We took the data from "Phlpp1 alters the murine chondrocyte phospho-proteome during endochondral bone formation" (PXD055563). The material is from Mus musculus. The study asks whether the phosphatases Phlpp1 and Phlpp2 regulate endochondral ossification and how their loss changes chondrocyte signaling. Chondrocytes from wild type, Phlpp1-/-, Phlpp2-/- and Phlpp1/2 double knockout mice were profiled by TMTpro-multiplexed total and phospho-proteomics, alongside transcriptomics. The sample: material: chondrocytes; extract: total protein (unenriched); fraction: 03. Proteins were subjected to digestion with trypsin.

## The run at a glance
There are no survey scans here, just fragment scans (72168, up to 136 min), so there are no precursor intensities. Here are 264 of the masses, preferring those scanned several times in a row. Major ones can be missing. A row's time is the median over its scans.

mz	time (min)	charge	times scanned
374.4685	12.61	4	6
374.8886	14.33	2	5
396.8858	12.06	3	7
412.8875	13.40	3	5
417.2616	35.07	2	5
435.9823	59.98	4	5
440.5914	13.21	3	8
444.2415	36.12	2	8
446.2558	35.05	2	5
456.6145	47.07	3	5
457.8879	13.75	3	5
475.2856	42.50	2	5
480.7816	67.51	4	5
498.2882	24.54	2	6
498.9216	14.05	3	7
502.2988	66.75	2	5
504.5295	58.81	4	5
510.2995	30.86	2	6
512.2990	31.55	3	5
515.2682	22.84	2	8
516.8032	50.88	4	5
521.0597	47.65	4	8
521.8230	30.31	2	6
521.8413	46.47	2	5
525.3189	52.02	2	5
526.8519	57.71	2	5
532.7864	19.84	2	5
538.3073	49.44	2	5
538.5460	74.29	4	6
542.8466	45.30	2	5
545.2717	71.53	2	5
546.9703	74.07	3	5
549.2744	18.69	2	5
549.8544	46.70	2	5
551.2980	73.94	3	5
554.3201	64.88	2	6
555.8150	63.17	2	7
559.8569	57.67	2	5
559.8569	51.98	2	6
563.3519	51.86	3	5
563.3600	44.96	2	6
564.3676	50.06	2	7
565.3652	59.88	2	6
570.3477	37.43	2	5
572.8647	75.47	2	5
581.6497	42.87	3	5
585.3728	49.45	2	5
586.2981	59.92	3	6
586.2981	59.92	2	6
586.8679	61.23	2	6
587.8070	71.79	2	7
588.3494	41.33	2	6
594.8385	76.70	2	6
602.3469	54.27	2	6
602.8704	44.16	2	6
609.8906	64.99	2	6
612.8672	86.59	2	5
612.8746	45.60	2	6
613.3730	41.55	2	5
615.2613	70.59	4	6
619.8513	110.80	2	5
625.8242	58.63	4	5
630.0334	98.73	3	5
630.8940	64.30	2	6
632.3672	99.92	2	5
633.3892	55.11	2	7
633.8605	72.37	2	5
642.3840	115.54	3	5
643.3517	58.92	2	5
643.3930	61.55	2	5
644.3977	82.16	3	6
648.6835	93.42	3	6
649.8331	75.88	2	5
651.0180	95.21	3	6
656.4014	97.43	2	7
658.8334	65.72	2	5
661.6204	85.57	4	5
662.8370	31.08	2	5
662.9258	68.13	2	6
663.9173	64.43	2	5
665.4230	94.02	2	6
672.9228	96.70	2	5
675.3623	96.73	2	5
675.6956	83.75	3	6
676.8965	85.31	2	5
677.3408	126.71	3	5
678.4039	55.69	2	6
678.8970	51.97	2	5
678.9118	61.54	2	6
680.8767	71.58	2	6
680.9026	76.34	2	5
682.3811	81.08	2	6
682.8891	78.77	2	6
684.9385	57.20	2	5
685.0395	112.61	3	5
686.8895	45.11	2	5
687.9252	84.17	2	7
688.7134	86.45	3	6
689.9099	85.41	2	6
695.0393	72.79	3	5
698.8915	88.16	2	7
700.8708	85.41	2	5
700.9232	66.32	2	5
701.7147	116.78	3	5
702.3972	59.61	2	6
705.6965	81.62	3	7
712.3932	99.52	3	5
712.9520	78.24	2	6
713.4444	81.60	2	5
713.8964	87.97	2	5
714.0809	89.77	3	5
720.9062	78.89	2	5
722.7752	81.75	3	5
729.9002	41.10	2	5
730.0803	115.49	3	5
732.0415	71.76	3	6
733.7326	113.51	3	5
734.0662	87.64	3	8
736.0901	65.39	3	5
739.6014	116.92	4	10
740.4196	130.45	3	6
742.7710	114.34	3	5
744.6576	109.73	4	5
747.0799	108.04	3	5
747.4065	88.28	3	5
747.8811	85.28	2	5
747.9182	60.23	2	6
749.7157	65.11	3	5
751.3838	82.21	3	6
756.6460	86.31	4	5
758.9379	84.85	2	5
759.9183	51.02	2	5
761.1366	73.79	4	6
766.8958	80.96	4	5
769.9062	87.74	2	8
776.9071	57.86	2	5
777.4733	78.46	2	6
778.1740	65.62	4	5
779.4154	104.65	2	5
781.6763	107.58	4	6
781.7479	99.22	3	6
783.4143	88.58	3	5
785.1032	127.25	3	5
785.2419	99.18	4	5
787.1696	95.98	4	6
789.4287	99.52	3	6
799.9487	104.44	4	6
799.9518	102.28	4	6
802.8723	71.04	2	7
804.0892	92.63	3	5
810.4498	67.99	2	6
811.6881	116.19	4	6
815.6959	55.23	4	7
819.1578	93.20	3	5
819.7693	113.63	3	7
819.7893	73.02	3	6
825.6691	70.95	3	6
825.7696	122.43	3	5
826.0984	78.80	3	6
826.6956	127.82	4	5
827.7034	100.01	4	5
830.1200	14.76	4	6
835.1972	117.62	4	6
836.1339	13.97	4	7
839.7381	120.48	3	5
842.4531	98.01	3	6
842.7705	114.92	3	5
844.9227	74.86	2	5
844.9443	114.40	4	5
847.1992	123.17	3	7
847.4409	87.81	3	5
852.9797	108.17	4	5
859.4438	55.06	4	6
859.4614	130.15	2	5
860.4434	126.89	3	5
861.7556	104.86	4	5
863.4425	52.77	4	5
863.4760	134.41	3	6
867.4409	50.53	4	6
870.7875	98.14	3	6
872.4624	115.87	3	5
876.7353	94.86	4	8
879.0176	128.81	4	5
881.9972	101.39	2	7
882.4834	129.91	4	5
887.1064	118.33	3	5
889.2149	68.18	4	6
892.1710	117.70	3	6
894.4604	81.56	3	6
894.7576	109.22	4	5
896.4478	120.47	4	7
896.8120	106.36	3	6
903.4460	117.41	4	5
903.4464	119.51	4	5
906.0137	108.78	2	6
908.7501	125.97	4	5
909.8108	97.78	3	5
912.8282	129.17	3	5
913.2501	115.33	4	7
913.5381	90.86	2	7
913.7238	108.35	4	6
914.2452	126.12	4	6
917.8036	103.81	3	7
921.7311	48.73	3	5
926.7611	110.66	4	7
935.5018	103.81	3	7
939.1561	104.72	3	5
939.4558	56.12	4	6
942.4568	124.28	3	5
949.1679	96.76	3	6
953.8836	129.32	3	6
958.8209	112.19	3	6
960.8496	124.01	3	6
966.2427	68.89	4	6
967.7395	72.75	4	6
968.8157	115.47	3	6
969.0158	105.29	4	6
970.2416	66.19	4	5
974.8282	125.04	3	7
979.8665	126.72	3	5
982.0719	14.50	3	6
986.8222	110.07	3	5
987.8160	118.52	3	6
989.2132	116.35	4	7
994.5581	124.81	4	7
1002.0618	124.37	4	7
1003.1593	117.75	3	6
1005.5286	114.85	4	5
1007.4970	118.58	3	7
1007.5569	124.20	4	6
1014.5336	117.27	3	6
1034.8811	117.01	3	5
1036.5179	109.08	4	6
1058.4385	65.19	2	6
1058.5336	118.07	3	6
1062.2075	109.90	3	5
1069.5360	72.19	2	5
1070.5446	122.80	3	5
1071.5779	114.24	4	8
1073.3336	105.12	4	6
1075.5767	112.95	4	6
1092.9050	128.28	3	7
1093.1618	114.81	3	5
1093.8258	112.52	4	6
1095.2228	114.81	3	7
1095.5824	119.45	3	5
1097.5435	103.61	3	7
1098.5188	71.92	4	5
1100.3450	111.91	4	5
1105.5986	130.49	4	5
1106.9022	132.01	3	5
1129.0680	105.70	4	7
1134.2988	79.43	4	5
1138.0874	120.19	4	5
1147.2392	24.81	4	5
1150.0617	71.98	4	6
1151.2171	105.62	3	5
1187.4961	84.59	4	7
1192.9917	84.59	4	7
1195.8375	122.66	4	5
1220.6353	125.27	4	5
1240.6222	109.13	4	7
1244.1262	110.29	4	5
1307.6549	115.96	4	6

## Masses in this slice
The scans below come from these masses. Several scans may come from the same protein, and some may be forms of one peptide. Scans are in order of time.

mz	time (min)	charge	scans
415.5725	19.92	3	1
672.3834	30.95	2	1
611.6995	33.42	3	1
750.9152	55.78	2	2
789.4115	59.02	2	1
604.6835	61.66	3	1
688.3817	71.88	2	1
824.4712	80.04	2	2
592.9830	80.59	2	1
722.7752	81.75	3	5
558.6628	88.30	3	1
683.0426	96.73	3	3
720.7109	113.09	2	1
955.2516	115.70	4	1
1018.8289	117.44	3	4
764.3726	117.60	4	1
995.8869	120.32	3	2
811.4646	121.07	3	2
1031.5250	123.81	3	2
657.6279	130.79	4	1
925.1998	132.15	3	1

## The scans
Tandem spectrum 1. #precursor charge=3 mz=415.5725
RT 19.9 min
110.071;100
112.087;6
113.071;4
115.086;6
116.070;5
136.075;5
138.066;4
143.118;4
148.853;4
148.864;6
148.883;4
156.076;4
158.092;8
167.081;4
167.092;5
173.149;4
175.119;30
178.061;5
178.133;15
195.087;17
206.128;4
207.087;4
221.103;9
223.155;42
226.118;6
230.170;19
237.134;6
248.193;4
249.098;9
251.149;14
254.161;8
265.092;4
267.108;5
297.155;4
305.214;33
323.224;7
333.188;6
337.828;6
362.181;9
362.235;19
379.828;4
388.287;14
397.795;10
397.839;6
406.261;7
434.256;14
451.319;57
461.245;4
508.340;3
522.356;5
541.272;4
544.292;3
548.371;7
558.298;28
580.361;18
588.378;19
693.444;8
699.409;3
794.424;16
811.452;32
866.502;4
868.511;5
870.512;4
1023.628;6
Interpreted peaks: 175.12 y1 +R, 333.19 y3 +AS, 461.25 y4 +Q, 558.30 y5 +P, 811.45 y7 +PR, 434.26 b1 +[TMTpro]-E, 158.09 y1-NH3, 541.27 y5-NH3, 794.42 y7-NH3, 406.26 a1, 297.16 internal PQA, 112.09 immonium R-NH3, 305.21 cleaved tag
Best hit: [TMTpro]-EPRPQASR, probable

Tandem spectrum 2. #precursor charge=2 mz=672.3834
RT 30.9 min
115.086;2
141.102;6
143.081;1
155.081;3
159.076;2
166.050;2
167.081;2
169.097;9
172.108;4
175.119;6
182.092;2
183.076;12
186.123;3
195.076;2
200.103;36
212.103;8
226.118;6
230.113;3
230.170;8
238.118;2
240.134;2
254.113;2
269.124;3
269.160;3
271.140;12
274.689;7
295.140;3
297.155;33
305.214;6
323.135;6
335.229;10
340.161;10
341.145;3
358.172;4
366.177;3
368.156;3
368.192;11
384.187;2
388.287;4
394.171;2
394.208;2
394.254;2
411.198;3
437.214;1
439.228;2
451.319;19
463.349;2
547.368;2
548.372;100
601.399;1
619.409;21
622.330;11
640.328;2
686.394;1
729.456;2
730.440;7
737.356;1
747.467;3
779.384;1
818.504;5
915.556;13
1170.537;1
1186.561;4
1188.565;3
Interpreted peaks: 451.32 y1 +K[TMTpro], 548.37 y2 +P, 619.41 y3 +A, 747.47 y4 +Q, 818.50 y5 +A, 915.56 y6 +P, 200.10 b2 +AQ, 271.14 b3 +A, 358.17 b4 +S, 601.40 y3-H2O, 729.46 y4-H2O, 730.44 y4-NH3, 182.09 b2-H2O, 183.08 b2-NH3, 254.11 b3-NH3, 340.16 b4-H2O, 341.15 b4-NH3, 411.20 b5-H2O, 172.11 a2, 141.10 internal AP-CO, 159.08 internal AS, 169.10 internal AP, 212.10 internal ASA-H2O, 230.11 internal ASA, 240.13 internal APA, 297.16 internal PAQ, 368.19 internal APAQ, 305.21 cleaved tag
Best hit: AQASAPAQAPK[TMTpro], confident

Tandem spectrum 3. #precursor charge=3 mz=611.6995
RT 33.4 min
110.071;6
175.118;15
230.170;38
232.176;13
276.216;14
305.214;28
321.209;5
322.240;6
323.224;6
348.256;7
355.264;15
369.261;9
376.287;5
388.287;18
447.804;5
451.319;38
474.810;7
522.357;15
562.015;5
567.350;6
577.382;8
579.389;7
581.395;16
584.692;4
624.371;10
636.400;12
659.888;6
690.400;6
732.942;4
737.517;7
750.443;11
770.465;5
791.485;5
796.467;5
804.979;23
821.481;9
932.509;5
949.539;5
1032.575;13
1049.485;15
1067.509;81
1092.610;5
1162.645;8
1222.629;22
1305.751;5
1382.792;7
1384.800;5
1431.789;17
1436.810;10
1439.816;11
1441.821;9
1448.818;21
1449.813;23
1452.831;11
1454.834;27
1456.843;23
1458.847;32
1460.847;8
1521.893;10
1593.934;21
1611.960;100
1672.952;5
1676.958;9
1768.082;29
Interpreted peaks: 451.32 y1 +K[TMTpro], 522.36 y2 +A, 636.40 y3 +N, 750.44 y4 +N, 821.48 y5 +A, 949.54 y6 +Q, 737.52 b1 +[TMTpro]-K[TMTpro], 369.26 b1(2+), 932.51 y6-NH3, 1032.58 y7-CH4SO, 305.21 cleaved tag
Best hit: [TMTpro]-K[TMTpro]M[Oxidation]QANNAK[TMTpro], probable

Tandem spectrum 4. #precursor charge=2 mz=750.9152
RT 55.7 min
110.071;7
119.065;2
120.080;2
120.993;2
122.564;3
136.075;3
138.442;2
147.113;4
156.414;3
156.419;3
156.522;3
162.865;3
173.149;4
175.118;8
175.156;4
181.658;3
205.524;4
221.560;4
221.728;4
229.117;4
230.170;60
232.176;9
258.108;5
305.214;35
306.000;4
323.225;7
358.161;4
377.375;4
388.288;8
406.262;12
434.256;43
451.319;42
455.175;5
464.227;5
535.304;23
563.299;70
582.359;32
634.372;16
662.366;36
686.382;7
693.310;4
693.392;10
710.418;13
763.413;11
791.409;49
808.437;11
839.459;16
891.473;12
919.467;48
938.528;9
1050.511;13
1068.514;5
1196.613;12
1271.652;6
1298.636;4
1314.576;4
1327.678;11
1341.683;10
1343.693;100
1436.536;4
Interpreted peaks: 451.32 y1 +K[TMTpro], 582.36 y2 +M, 710.42 y3 +Q, 839.46 y4 +E, 938.53 y5 +V, 434.26 b1 +[TMTpro]-E, 563.30 b2 +E, 662.37 b3 +V, 791.41 b4 +E, 919.47 b5 +Q, 1050.51 b6 +M, 693.39 y3-NH3, 406.26 a1, 535.30 a2, 634.37 a3, 763.41 a4, 891.47 a5, 229.12 internal EV, 258.11 internal EQ, 358.16 internal EVE, 305.21 cleaved tag
Best hit: [TMTpro]-EEVEQMK[TMTpro], confident

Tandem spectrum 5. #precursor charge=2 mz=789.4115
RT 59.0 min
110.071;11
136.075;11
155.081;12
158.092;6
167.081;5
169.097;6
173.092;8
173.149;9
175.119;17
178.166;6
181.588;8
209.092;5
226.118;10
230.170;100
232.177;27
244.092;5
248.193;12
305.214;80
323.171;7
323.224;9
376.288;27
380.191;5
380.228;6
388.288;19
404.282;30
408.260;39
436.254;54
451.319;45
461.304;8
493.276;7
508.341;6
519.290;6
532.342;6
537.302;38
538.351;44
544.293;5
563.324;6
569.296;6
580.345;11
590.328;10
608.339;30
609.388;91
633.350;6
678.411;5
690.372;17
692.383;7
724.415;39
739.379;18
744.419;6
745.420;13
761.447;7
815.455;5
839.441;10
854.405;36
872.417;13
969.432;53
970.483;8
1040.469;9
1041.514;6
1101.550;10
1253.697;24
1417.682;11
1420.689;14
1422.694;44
Interpreted peaks: 451.32 y1 +K[TMTpro], 538.35 y2 +S, 609.39 y3 +A, 724.42 y4 +N[Deamidated], 839.44 y5 +D, 970.48 y6 +M, 1041.51 y7 +A, 436.25 b1 +[TMTpro]-M, 537.30 b2 +T, 608.34 b3 +A, 739.38 b4 +M, 854.41 b5 +D, 969.43 b6 +N[Deamidated], 1040.47 b7 +A, 519.29 b2-H2O, 590.33 b3-H2O, 408.26 a1, 580.35 a3, 155.08 internal TA-H2O, 173.09 internal TA, 305.21 cleaved tag
Best hit: [TMTpro]-MTAMDN[Deamidated]ASK[TMTpro], confident

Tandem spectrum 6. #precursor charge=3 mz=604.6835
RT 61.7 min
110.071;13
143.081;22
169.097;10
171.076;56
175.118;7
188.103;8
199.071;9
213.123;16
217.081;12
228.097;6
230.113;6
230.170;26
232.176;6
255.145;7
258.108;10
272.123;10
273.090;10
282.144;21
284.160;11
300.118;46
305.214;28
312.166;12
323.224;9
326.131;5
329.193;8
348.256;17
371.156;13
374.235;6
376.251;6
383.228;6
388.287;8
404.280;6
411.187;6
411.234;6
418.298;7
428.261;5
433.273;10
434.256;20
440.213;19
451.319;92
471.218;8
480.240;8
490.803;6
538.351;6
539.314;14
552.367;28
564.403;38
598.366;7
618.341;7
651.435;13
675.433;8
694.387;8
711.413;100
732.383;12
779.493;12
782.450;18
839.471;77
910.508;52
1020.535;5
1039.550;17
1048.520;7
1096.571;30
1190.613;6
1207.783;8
Interpreted peaks: 451.32 y1 +K[TMTpro], 552.37 y2 +T, 651.44 y3 +V, 434.26 b1 +[TMTpro]-E, 618.34 b3 +PS, 732.38 b5 +GG, 1048.52 b9, 305.21 cleaved tag
Best hit: [TMTpro]-EPSGGSGTALVTK[TMTpro], confident

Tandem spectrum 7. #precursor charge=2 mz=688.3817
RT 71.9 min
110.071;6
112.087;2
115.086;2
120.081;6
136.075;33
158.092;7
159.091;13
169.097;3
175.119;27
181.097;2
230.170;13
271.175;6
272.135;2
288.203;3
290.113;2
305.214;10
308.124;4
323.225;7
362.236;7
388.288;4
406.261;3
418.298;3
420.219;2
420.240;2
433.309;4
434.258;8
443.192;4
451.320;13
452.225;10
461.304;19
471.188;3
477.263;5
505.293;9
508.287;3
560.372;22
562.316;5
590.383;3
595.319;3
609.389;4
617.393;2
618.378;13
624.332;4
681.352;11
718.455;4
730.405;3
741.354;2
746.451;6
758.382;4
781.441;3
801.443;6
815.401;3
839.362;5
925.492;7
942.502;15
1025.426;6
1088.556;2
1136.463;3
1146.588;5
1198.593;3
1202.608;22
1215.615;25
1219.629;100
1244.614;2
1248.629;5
Interpreted peaks: 175.12 y1 +R, 288.20 y2 +I, 508.29 y4 +GY, 595.32 y5 +S, 758.38 y6 +Y, 942.50 y8 +AI, 434.26 b1 +[TMTpro]-E, 505.29 b2 +A, 618.38 b3 +I, 781.44 b4 +Y, 925.49 b6 +SG, 1088.56 b7 +Y, 158.09 y1-NH3, 271.18 y2-NH3, 741.35 y6-NH3, 406.26 a1, 590.38 a3, 290.11 internal YSG-H2O, 308.12 internal YSG, 471.19 internal YSGY, 112.09 immonium R-NH3, 136.08 immonium Y, 305.21 cleaved tag
Best hit: [TMTpro]-EAIYSGYIR, confident

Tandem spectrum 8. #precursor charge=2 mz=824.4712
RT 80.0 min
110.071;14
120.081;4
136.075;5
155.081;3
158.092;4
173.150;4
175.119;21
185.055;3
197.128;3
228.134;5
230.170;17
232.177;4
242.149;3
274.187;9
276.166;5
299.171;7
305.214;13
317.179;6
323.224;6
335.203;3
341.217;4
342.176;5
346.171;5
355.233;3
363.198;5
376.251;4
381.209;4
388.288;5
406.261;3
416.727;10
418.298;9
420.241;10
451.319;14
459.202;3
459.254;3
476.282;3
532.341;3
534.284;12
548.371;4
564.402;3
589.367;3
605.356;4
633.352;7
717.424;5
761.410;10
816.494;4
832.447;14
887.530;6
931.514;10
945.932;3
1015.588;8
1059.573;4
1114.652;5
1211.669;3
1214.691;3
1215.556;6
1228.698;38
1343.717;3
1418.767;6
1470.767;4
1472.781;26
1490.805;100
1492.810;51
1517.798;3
Interpreted peaks: 175.12 y1 +R, 276.17 y2 +T, 363.20 y3 +S, 476.28 y4 +L, 589.37 y5 +L, 717.42 y6 +Q, 816.49 y7 +V, 887.53 y8 +A, 1015.59 y9 +Q, 1114.65 y10 +V, 1228.70 y11 +N, 420.24 b1 +[TMTpro]-D, 534.28 b2 +N, 633.35 b3 +V, 761.41 b4 +Q, 832.45 b5 +A, 931.51 b6 +V, 1059.57 b7 +Q, 158.09 y1-NH3, 346.17 y3-NH3, 459.25 y4-NH3, 1211.67 y11-NH3, 605.36 a3, 299.17 internal VQA, 341.22 internal VQL, 342.18 internal NVQ, 355.23 internal QLL, 305.21 cleaved tag
Best hit: [TMTpro]-DNVQAVQLLSTR, confident

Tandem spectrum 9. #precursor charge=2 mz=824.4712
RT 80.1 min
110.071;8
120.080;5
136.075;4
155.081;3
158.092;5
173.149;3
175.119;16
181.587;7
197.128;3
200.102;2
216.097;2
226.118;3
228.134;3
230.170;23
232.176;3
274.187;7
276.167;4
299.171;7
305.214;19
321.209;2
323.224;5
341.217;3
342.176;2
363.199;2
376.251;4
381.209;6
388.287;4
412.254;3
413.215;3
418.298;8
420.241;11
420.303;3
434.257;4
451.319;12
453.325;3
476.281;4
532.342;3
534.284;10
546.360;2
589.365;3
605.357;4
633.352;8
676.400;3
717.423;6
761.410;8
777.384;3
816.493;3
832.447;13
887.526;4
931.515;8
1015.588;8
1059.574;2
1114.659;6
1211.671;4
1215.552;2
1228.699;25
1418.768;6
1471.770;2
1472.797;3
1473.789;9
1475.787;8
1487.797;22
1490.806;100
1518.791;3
Same precursor as scan 8 and at about the same time. Recurring here: that scan's y4, y5, y6, y7, y8, y9, y10 and y11.
Interpreted peaks: 175.12 y1 +R, 276.17 y2 +T, 363.20 y3 +S, 476.28 y4 +L, 589.37 y5 +L, 717.42 y6 +Q, 816.49 y7 +V, 887.53 y8 +A, 1015.59 y9 +Q, 1114.66 y10 +V, 1228.70 y11 +N, 420.24 b1 +[TMTpro]-D, 534.28 b2 +N, 633.35 b3 +V, 761.41 b4 +Q, 832.45 b5 +A, 931.52 b6 +V, 1059.57 b7 +Q, 158.09 y1-NH3, 1211.67 y11-NH3, 605.36 a3, 299.17 internal VQA, 341.22 internal VQL, 342.18 internal NVQ, 412.25 internal AVQL, 413.22 internal NVQA, 305.21 cleaved tag
Best hit: [TMTpro]-DNVQAVQLLSTR, confident

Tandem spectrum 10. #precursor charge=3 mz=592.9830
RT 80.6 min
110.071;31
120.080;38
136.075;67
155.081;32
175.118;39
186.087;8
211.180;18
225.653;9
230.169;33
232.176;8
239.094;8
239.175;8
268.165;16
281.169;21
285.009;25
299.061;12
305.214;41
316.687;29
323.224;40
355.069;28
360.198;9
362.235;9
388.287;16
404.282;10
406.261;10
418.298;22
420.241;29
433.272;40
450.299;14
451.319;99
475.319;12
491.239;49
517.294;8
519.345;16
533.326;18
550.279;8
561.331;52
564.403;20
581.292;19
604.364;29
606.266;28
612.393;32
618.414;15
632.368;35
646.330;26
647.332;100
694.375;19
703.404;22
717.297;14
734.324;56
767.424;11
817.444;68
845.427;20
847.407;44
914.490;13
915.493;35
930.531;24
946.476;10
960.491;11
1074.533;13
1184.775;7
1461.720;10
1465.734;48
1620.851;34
Interpreted peaks: 175.12 y1 +R, 360.20 y3 +GQ, 491.24 y4 +M, 606.27 y5 +D, 734.32 y6 +Q, 847.41 y7 +L, 960.49 y8 +L, 1074.53 y9 +N, 433.27 b1 +[TMTpro]-Q, 561.33 b2 +Q, 632.37 b3 +A, 703.40 b4 +A, 817.44 b5 +N, 930.53 b6 +L, 717.30 y6-NH3, 305.21 cleaved tag
Best hit: [TMTpro]-QQAANLLQDMGQR, possible; alternatively [TMTpro]-QQAANLIQDMGQR, possible
Leucine and isoleucine cannot be told apart here.

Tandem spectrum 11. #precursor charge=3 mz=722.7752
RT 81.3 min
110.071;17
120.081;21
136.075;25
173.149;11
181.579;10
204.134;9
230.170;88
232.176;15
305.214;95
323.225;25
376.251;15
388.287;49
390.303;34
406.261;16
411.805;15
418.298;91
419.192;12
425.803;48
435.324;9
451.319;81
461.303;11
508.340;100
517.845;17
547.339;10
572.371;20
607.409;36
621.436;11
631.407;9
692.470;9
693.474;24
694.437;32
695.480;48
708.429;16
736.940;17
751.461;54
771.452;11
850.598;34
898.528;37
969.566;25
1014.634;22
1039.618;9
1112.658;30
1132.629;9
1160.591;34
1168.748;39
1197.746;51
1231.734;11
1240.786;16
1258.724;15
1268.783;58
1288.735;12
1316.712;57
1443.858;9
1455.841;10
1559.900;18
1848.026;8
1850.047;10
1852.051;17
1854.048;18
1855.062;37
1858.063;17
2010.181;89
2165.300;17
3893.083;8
Interpreted peaks: 451.32 y1 +K[TMTpro], 508.34 y2 +G, 607.41 y3 +V, 694.44 y4 +S, 751.46 y5 +G, 898.53 y6 +F, 969.57 y7 +A, 1132.63 y8 +Y, 1316.71 y10 +PS, 418.30 b1 +[TMTpro]-L, 850.60 b2 +K[TMTpro], 425.80 b2(2+), 517.85 b4(2+) +PS, 1197.75 b5 +Y, 1268.78 b6 +A, 708.43 b7(2+) +F, 736.94 b8(2+) +G, 1559.90 b9 +S, 1455.84 b8-NH3, 771.45 b9-H2O(2+), 390.30 a1, 1240.79 a6, 419.19 internal PSYA, 120.08 immonium F, 136.08 immonium Y, 305.21 cleaved tag
Best hit: [TMTpro]-LK[TMTpro]PSYAFGSVGK[TMTpro], confident

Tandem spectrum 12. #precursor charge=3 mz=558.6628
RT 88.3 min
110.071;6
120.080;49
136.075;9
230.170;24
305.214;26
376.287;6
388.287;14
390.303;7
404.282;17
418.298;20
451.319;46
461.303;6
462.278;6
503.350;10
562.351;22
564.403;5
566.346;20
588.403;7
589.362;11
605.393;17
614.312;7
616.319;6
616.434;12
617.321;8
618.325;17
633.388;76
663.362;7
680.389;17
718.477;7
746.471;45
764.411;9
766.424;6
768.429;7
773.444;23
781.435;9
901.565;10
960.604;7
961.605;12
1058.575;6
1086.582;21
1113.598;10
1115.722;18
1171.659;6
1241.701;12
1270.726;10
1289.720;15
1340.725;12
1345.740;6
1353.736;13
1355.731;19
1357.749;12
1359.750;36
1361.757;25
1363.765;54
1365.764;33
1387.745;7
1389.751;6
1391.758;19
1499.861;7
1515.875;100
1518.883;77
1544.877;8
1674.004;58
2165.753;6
Interpreted peaks: 451.32 y1 +K[TMTpro], 566.35 y2 +D, 680.39 y3 +N, 781.44 y4 +T, 418.30 b1 +[TMTpro]-I, 562.35 b3 +SG, 633.39 b4 +A, 746.47 b5 +L, 663.36 y3-NH3, 764.41 y4-NH3, 390.30 a1, 605.39 a4, 718.48 a5, 120.08 immonium F, 305.21 cleaved tag
Best hit: [TMTpro]-ISGALFTNDK[TMTpro], confident

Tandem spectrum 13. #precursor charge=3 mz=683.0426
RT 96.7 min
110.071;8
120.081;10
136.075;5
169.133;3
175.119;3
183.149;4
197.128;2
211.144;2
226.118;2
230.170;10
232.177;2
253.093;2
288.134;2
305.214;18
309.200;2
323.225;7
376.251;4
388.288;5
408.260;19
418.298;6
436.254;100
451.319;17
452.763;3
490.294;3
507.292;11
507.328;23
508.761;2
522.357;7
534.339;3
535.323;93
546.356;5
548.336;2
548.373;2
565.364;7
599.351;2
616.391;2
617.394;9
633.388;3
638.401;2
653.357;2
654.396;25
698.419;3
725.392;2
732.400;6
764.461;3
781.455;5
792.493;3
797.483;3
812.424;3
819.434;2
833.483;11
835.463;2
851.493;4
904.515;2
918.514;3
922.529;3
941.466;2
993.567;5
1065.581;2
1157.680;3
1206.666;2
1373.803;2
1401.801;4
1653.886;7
Interpreted peaks: 451.32 y1 +K[TMTpro], 565.36 y2 +N, 725.39 y3 +C[Carbamidomethyl], 812.42 y4 +S, 941.47 y5 +E, 418.30 b1 +[TMTpro]-L, 546.36 b2 +Q, 617.39 b3 +A, 764.46 b4 +F, 851.49 b5 +S, 922.53 b6 +A, 993.57 b7 +A, 548.34 y2-NH3, 833.48 b5-H2O, 904.52 b6-H2O, 120.08 immonium F, 305.21 cleaved tag
Best hit: [TMTpro]-LQAFSAAIESC[Carbamidomethyl]NK[TMTpro], confident

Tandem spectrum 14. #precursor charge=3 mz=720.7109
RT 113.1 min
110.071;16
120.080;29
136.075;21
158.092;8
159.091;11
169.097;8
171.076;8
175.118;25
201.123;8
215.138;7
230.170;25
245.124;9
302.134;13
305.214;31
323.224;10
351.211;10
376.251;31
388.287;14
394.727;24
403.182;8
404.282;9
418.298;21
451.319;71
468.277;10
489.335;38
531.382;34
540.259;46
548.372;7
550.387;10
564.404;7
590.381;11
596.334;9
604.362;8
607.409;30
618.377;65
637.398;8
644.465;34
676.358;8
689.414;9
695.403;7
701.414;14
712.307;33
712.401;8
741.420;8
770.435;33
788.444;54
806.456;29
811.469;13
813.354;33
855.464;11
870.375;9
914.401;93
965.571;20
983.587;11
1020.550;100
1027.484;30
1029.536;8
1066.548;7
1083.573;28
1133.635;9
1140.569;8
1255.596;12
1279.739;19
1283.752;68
Interpreted peaks: 175.12 y1 +R, 540.26 y4 +FMS, 712.31 y6 +GD, 813.35 y7 +T, 914.40 y8 +T, 1027.48 y9 +I, 1140.57 y10 +L, 1255.60 y11 +D, 376.25 b1 +[TMTpro]-A, 489.34 b2 +L, 618.38 b3 +E, 806.46 b5 +TS, 1020.55 b7 +VD, 1133.64 b8 +L, 158.09 y1-NH3, 245.12 y2-NH3, 701.41 b4-H2O, 788.44 b5-H2O, 590.38 a3, 215.14 internal IT, 302.13 internal SVD, 403.18 internal TSVD, 120.08 immonium F, 305.21 cleaved tag
Best hit: [TMTpro]-ALETSVDLITTGDFMSR, confident

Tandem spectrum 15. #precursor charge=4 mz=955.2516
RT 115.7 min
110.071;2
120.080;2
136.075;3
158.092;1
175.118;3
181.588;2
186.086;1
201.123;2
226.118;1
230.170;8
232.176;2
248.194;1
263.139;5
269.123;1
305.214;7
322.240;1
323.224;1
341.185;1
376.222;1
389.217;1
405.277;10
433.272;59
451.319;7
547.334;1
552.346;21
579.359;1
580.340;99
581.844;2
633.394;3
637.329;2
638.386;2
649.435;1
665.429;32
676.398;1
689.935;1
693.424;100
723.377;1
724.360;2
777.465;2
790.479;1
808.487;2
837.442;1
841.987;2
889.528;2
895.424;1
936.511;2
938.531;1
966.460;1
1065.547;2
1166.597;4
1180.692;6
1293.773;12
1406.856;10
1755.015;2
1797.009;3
Interpreted peaks: 175.12 y1 +R, 637.33 y5, 724.36 y6 +S, 837.44 y7 +L, 936.51 y8 +V, 1065.55 y9 +E, 1166.60 y10 +T, 547.33 b4(2+), 1180.69 b5 +S, 1293.77 b6 +I, 1406.86 b7 +I, 777.47 b8(2+) +F, 841.99 b9(2+) +E, 1797.01 b10 +N, 158.09 y1-NH3, 581.84 b5-H2O(2+), 638.39 b6-H2O(2+), 120.08 immonium F, 136.08 immonium Y, 305.21 cleaved tag
Best hit: [TMTpro]-K[TMTpro]NNQSIIFENNQADLENATEVLSGYLER, probable

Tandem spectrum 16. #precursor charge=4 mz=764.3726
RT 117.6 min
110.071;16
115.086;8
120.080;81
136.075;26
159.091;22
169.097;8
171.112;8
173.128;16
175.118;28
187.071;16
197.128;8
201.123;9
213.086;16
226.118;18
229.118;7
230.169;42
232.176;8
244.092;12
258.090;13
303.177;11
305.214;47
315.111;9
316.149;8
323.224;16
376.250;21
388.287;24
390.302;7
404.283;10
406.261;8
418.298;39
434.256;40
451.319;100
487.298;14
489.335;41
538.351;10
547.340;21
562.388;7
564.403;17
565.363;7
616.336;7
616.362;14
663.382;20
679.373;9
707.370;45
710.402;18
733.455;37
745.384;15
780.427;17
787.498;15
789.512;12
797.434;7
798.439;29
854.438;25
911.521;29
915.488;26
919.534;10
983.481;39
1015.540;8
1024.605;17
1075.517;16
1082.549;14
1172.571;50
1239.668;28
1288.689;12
Interpreted peaks: 175.12 y1 +R, 303.18 y2 +Q, 487.30 y4 +AI, 616.34 y5 +E, 745.38 y6 +E, 915.49 y8 +GL, 1075.52 y9 +C[Carbamidomethyl], 1172.57 y10 +P, 434.26 b1 +[TMTpro]-E, 547.34 b2 +L, 707.37 b3 +C[Carbamidomethyl], 854.44 b4 +F, 983.48 b5 +E, 1082.55 b6 +V, 406.26 a1, 679.37 a3, 244.09 internal GEG, 315.11 internal PC[Carbamidomethyl]G, 316.15 internal SLD, 120.08 immonium F, 305.21 cleaved tag
Best hit: [TMTpro]-ELC[Carbamidomethyl]FEVGEGESLDLPC[Carbamidomethyl]GLEEAIQR, confident

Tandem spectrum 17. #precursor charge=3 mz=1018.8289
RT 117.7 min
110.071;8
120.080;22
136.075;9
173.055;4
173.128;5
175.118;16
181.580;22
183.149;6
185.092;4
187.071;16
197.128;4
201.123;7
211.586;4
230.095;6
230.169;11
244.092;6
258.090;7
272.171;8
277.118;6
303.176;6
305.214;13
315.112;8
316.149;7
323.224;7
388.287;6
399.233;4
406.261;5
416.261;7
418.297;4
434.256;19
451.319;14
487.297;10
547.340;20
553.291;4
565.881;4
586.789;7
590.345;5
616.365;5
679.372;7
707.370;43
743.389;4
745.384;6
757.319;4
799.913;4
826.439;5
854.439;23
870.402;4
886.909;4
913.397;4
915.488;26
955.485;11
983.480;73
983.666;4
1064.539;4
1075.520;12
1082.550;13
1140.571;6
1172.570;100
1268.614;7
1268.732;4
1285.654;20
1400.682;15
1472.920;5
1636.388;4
Same neutral mass as scan 16, in a different charge state and at about the same time. Shared peaks include scan 16's b6, y1, y2, y4, y6, y8, y9 and y10.
Interpreted peaks: 175.12 y1 +R, 303.18 y2 +Q, 416.26 y3 +I, 487.30 y4 +A, 745.38 y6 +EE, 915.49 y8 +GL, 1075.52 y9 +C[Carbamidomethyl], 1172.57 y10 +P, 586.79 y10(2+), 1285.65 y11 +L, 1400.68 y12 +D, 434.26 b1 +[TMTpro]-E, 547.34 b2 +L, 707.37 b3 +C[Carbamidomethyl], 854.44 b4 +F, 983.48 b5 +E, 1082.55 b6 +V, 1268.61 b8 +GE, 399.23 y3-NH3, 1064.54 b6-H2O, 406.26 a1, 679.37 a3, 826.44 a4, 955.49 a5, 173.13 internal SL-CO, 187.07 internal GE, 201.12 internal SL, 230.10 internal PC[Carbamidomethyl]-CO, 244.09 internal GEG, 258.09 internal PC[Carbamidomethyl], 277.12 internal FE, 315.11 internal PC[Carbamidomethyl]G, 316.15 internal SLD, 120.08 immonium F, 305.21 cleaved tag
Best hit: [TMTpro]-ELC[Carbamidomethyl]FEVGEGESLDLPC[Carbamidomethyl]GLEEAIQR, confident

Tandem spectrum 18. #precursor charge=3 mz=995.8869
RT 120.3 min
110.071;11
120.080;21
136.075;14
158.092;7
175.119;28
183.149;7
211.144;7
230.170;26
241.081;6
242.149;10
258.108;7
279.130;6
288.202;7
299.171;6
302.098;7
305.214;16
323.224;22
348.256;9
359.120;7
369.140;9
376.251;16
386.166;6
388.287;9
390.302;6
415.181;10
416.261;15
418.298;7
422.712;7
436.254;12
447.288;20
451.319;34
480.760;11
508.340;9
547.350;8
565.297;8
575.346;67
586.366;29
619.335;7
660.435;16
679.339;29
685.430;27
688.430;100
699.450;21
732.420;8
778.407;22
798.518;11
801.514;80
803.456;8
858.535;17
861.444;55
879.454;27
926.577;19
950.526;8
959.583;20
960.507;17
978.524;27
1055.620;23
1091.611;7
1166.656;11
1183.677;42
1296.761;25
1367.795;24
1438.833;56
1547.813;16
Interpreted peaks: 175.12 y1 +R, 288.20 y2 +L, 416.26 y4 +GA, 586.37 y6 +GL, 699.45 y7 +L, 798.52 y8 +V, 926.58 y9 +Q, 1055.62 y10 +E, 1183.68 y11 +Q, 1296.76 y12 +I, 1367.80 y13 +A, 1438.83 y14 +A, 376.25 b1 +[TMTpro]-A, 447.29 b2 +A, 575.35 b3 +Q, 688.43 b4 +L, 801.51 b5 +I, 858.54 b6 +G, 959.58 b7 +T, 1547.81 b12, 158.09 y1-NH3, 1166.66 y11-NH3, 348.26 a1, 547.35 a3, 660.44 a4, 242.15 internal QL, 258.11 internal QE, 299.17 internal GLGA, 386.17 internal QEQ, 305.21 cleaved tag
Best hit: [TMTpro]-AAQLIGTC[Carbamidomethyl]SQNVAAIQEQVLGLGALR, confident

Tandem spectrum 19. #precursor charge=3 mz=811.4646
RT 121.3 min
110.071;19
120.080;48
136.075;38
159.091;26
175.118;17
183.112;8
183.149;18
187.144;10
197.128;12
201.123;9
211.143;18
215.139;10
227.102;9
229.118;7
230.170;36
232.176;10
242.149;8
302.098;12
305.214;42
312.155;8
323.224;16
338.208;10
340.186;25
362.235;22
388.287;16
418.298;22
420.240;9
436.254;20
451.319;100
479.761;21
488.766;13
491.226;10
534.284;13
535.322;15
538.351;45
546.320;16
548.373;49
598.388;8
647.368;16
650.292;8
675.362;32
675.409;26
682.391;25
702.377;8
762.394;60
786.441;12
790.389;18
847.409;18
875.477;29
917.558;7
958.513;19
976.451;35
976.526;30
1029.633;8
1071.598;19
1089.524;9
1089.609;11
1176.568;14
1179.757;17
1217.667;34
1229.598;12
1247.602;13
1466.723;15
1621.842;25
Interpreted peaks: 451.32 y1 +K[TMTpro], 538.35 y2 +S, 675.41 y3 +H, 338.21 y3(2+), 1029.63 y6 +LIQ, 420.24 b1 +[TMTpro]-D, 534.28 b2 +N, 647.37 b3 +I, 762.39 b4 +D, 875.48 b5 +I, 976.53 b6 +T, 1089.61 b7 +L, 1217.67 b8 +Q, 786.44 y4-NH3, 958.51 b6-H2O, 1071.60 b7-H2O, 110.07 immonium H, 159.09 immonium W, 305.21 cleaved tag
Best hit: [TMTpro]-DNIDITLQWLIQHSK[TMTpro], confident

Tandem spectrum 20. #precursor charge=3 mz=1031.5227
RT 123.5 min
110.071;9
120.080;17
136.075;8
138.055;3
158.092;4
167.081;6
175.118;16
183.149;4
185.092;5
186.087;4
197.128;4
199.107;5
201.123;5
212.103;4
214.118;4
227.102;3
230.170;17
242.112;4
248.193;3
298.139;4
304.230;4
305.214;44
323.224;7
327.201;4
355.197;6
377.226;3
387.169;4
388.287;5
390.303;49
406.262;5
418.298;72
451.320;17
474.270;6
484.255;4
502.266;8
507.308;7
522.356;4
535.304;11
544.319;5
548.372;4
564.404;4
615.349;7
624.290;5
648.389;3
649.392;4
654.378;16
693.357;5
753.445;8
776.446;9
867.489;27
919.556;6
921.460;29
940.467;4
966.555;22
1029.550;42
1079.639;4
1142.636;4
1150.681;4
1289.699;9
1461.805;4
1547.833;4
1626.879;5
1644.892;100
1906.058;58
Interpreted peaks: 175.12 y1 +R, 624.29 y5, 921.46 y8 +PTV, 406.26 b1 +[TMTpro]-T, 507.31 b2 +T, 654.38 b3 +F, 753.45 b4 +V, 867.49 b5 +N, 966.56 b6 +V, 1079.64 b7 +I, 1150.68 b8 +A, 158.09 y1-NH3, 327.20 internal NVI, 355.20 internal PTVG, 502.27 internal PTVGF, 120.08 immonium F, 305.21 cleaved tag
Best hit: [TMTpro]-TTFVNVIASGQFNEDMIPTVGFNMR, probable

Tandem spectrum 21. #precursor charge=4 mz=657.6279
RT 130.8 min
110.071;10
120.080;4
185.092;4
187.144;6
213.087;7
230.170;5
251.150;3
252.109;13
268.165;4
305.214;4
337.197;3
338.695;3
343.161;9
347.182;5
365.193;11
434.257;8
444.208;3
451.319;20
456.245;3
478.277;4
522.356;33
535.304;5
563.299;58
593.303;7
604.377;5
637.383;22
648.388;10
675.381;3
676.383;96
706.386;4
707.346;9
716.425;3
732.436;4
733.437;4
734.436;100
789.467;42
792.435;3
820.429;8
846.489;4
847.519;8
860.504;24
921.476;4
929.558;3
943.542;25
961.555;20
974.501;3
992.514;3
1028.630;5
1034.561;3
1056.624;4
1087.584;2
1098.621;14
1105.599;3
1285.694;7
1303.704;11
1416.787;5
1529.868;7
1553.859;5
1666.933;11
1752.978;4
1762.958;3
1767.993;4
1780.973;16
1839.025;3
Interpreted peaks: 451.32 y1 +K[TMTpro], 522.36 y2 +A, 637.38 y3 +D, 734.44 y4 +P, 847.52 y5 +I, 1098.62 y7 +HN, 1553.86 y11, 1767.99 y13 +TL, 1839.03 y14 +A, 434.26 b1 +[TMTpro]-E, 563.30 b2 +E, 676.38 b3 +I, 789.47 b4 +L, 860.50 b5 +A, 961.56 b6 +T, 1303.70 b9 +LND, 1416.79 b10 +L, 1529.87 b11 +I, 1666.93 b12 +H, 1780.97 b13 +N, 716.43 y4-H2O, 943.54 b6-H2O, 1056.62 b7-H2O, 1285.69 b9-H2O, 1762.96 b13-H2O, 535.30 a2, 648.39 a3, 1752.98 a13, 185.09 internal PD-CO, 213.09 internal PD, 251.15 internal IH, 252.11 internal HN, 343.16 internal LND, 365.19 internal IHN, 444.21 internal TLND, 456.25 internal LNDL, 478.28 internal LIHN, 110.07 immonium H, 305.21 cleaved tag
Best hit: [TMTpro]-EEILATLNDLIHNIPDAK[TMTpro], confident

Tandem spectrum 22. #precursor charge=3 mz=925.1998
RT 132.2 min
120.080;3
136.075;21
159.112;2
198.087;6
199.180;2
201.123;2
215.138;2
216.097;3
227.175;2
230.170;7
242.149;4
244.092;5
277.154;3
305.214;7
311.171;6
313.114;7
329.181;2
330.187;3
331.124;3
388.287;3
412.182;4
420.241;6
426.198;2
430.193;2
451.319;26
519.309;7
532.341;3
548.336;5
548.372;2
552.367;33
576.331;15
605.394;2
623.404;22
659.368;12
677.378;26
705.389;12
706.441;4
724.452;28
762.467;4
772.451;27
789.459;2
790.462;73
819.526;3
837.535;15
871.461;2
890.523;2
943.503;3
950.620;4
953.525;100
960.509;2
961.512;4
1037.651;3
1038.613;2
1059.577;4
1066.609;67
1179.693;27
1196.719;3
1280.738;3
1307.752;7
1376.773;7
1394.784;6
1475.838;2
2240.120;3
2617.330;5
Interpreted peaks: 451.32 y1 +K[TMTpro], 552.37 y2 +T, 623.40 y3 +A, 724.45 y4 +T, 837.54 y5 +L, 950.62 y6 +L, 1037.65 y7 +S, 1280.74 y9 +DQ, 420.24 b1 +[TMTpro]-D, 576.33 b3 +GV, 677.38 b4 +T, 790.46 b5 +L, 953.53 b6 +Y, 1066.61 b7 +L, 1179.69 b8 +L, 1307.75 b9 +Q, 1394.78 b10 +S, 605.39 y3-H2O, 706.44 y4-H2O, 819.53 y5-H2O, 659.37 b4-H2O, 772.45 b5-H2O, 1376.77 b10-H2O, 1475.84 b11-H2O, 548.34 a3, 762.47 a5, 1038.61 a7, 198.09 internal QS-H2O, 199.18 internal LL-CO, 201.12 internal VT, 215.14 internal TL, 216.10 internal QS, 227.18 internal LL, 242.15 internal LQ, 244.09 internal DQ, 277.15 internal LY, 311.17 internal LQS-H2O, 313.11 internal DQS-H2O, 329.18 internal LQS, 331.12 internal DQS, 430.19 internal QSVD, 136.08 immonium Y, 305.21 cleaved tag
Best hit: [TMTpro]-DGVTLYLLQSVDQSLLTATK[TMTpro], confident

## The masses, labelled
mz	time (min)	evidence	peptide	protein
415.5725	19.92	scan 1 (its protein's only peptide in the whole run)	[TMTpro]-EPRPQASR	Zbtb2 (rests on one peptide)
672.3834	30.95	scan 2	AQASAPAQAPK[TMTpro]	Rpl29
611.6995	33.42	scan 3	[TMTpro]-K[TMTpro]M[Oxidation]QANNAK[TMTpro]	Rpl29
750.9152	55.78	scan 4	[TMTpro]-EEVEQMK[TMTpro]	Hspbp1
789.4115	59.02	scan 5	[TMTpro]-MTAMDN[Deamidated]ASK[TMTpro]	Atp5f1c
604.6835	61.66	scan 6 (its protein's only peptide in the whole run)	[TMTpro]-EPSGGSGTALVTK[TMTpro]	Zfp36l2 (rests on one peptide)
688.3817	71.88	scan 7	[TMTpro]-EAIYSGYIR	Smchd1
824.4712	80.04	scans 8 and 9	[TMTpro]-DNVQAVQLLSTR	Ckap2
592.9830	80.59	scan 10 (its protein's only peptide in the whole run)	[TMTpro]-QQAANLLQDMGQR (I or L uncertain)	Ccnt1 (or a close relative) (rests on one peptide)
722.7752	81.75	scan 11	[TMTpro]-LK[TMTpro]PSYAFGSVGK[TMTpro]	Fkbp4
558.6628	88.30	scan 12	[TMTpro]-ISGALFTNDK[TMTpro]	Smchd1
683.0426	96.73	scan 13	[TMTpro]-LQAFSAAIESC[Carbamidomethyl]NK[TMTpro]	Fkbp4
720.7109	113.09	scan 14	[TMTpro]-ALETSVDLITTGDFMSR	Gtf2b
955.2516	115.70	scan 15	[TMTpro]-K[TMTpro]NNQSIIFENNQADLENATEVLSGYLER	Arih1
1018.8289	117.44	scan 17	[TMTpro]-ELC[Carbamidomethyl]FEVGEGESLDLPC[Carbamidomethyl]GLEEAIQR	Fkbp4
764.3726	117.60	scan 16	[TMTpro]-ELC[Carbamidomethyl]FEVGEGESLDLPC[Carbamidomethyl]GLEEAIQR	Fkbp4
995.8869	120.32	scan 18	[TMTpro]-AAQLIGTC[Carbamidomethyl]SQNVAAIQEQVLGLGALR	Hspbp1
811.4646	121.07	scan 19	[TMTpro]-DNIDITLQWLIQHSK[TMTpro]	Arl8a (or a close relative)
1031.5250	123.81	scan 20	[TMTpro]-TTFVNVIASGQFNEDMIPTVGFNMR	Arl8a
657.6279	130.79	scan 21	[TMTpro]-EEILATLNDLIHNIPDAK[TMTpro]	Ckap2
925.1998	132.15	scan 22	[TMTpro]-DGVTLYLLQSVDQSLLTATK[TMTpro]	Smchd1

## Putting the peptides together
- Scans 2 and 3: 2 peptides of Large ribosomal subunit protein eL29 (Rpl29, P47915). These scans cover residues 56-63 and 135-145 of its 160 residues.
- Scans 4 and 18: 2 peptides of Hsp70-binding protein 1 (Hspbp1, Q99P31). These scans cover residues 86-92 and 163-188 of its 357 residues.
- Scans 7, 12 and 22: 3 peptides of Structural maintenance of chromosomes flexible hinge domain-containing protein 1 (Smchd1, Q6P5D8). These scans cover residues 93-112, 280-288 and 509-518 of its 2007 residues.
- Scans 8, 9 and 21: 2 peptides of Cytoskeleton-associated protein 2 (Ckap2, Q3V1H1). These scans cover residues 120-131 and 430-447 of its 664 residues.
- Scans 11, 13, 16 and 17: 3 peptides of Peptidyl-prolyl cis-trans isomerase FKBP4 (Fkbp4, P30416). These scans cover residues 187-210, 221-232 and 332-344 of its 458 residues.
- Scans 19 and 20: 2 peptides of ADP-ribosylation factor-like protein 8A (Arl8a, Q8VEH3). These scans cover residues 34-58 and 168-182 of its 186 residues. 1 of the peptides could also come from a close relative.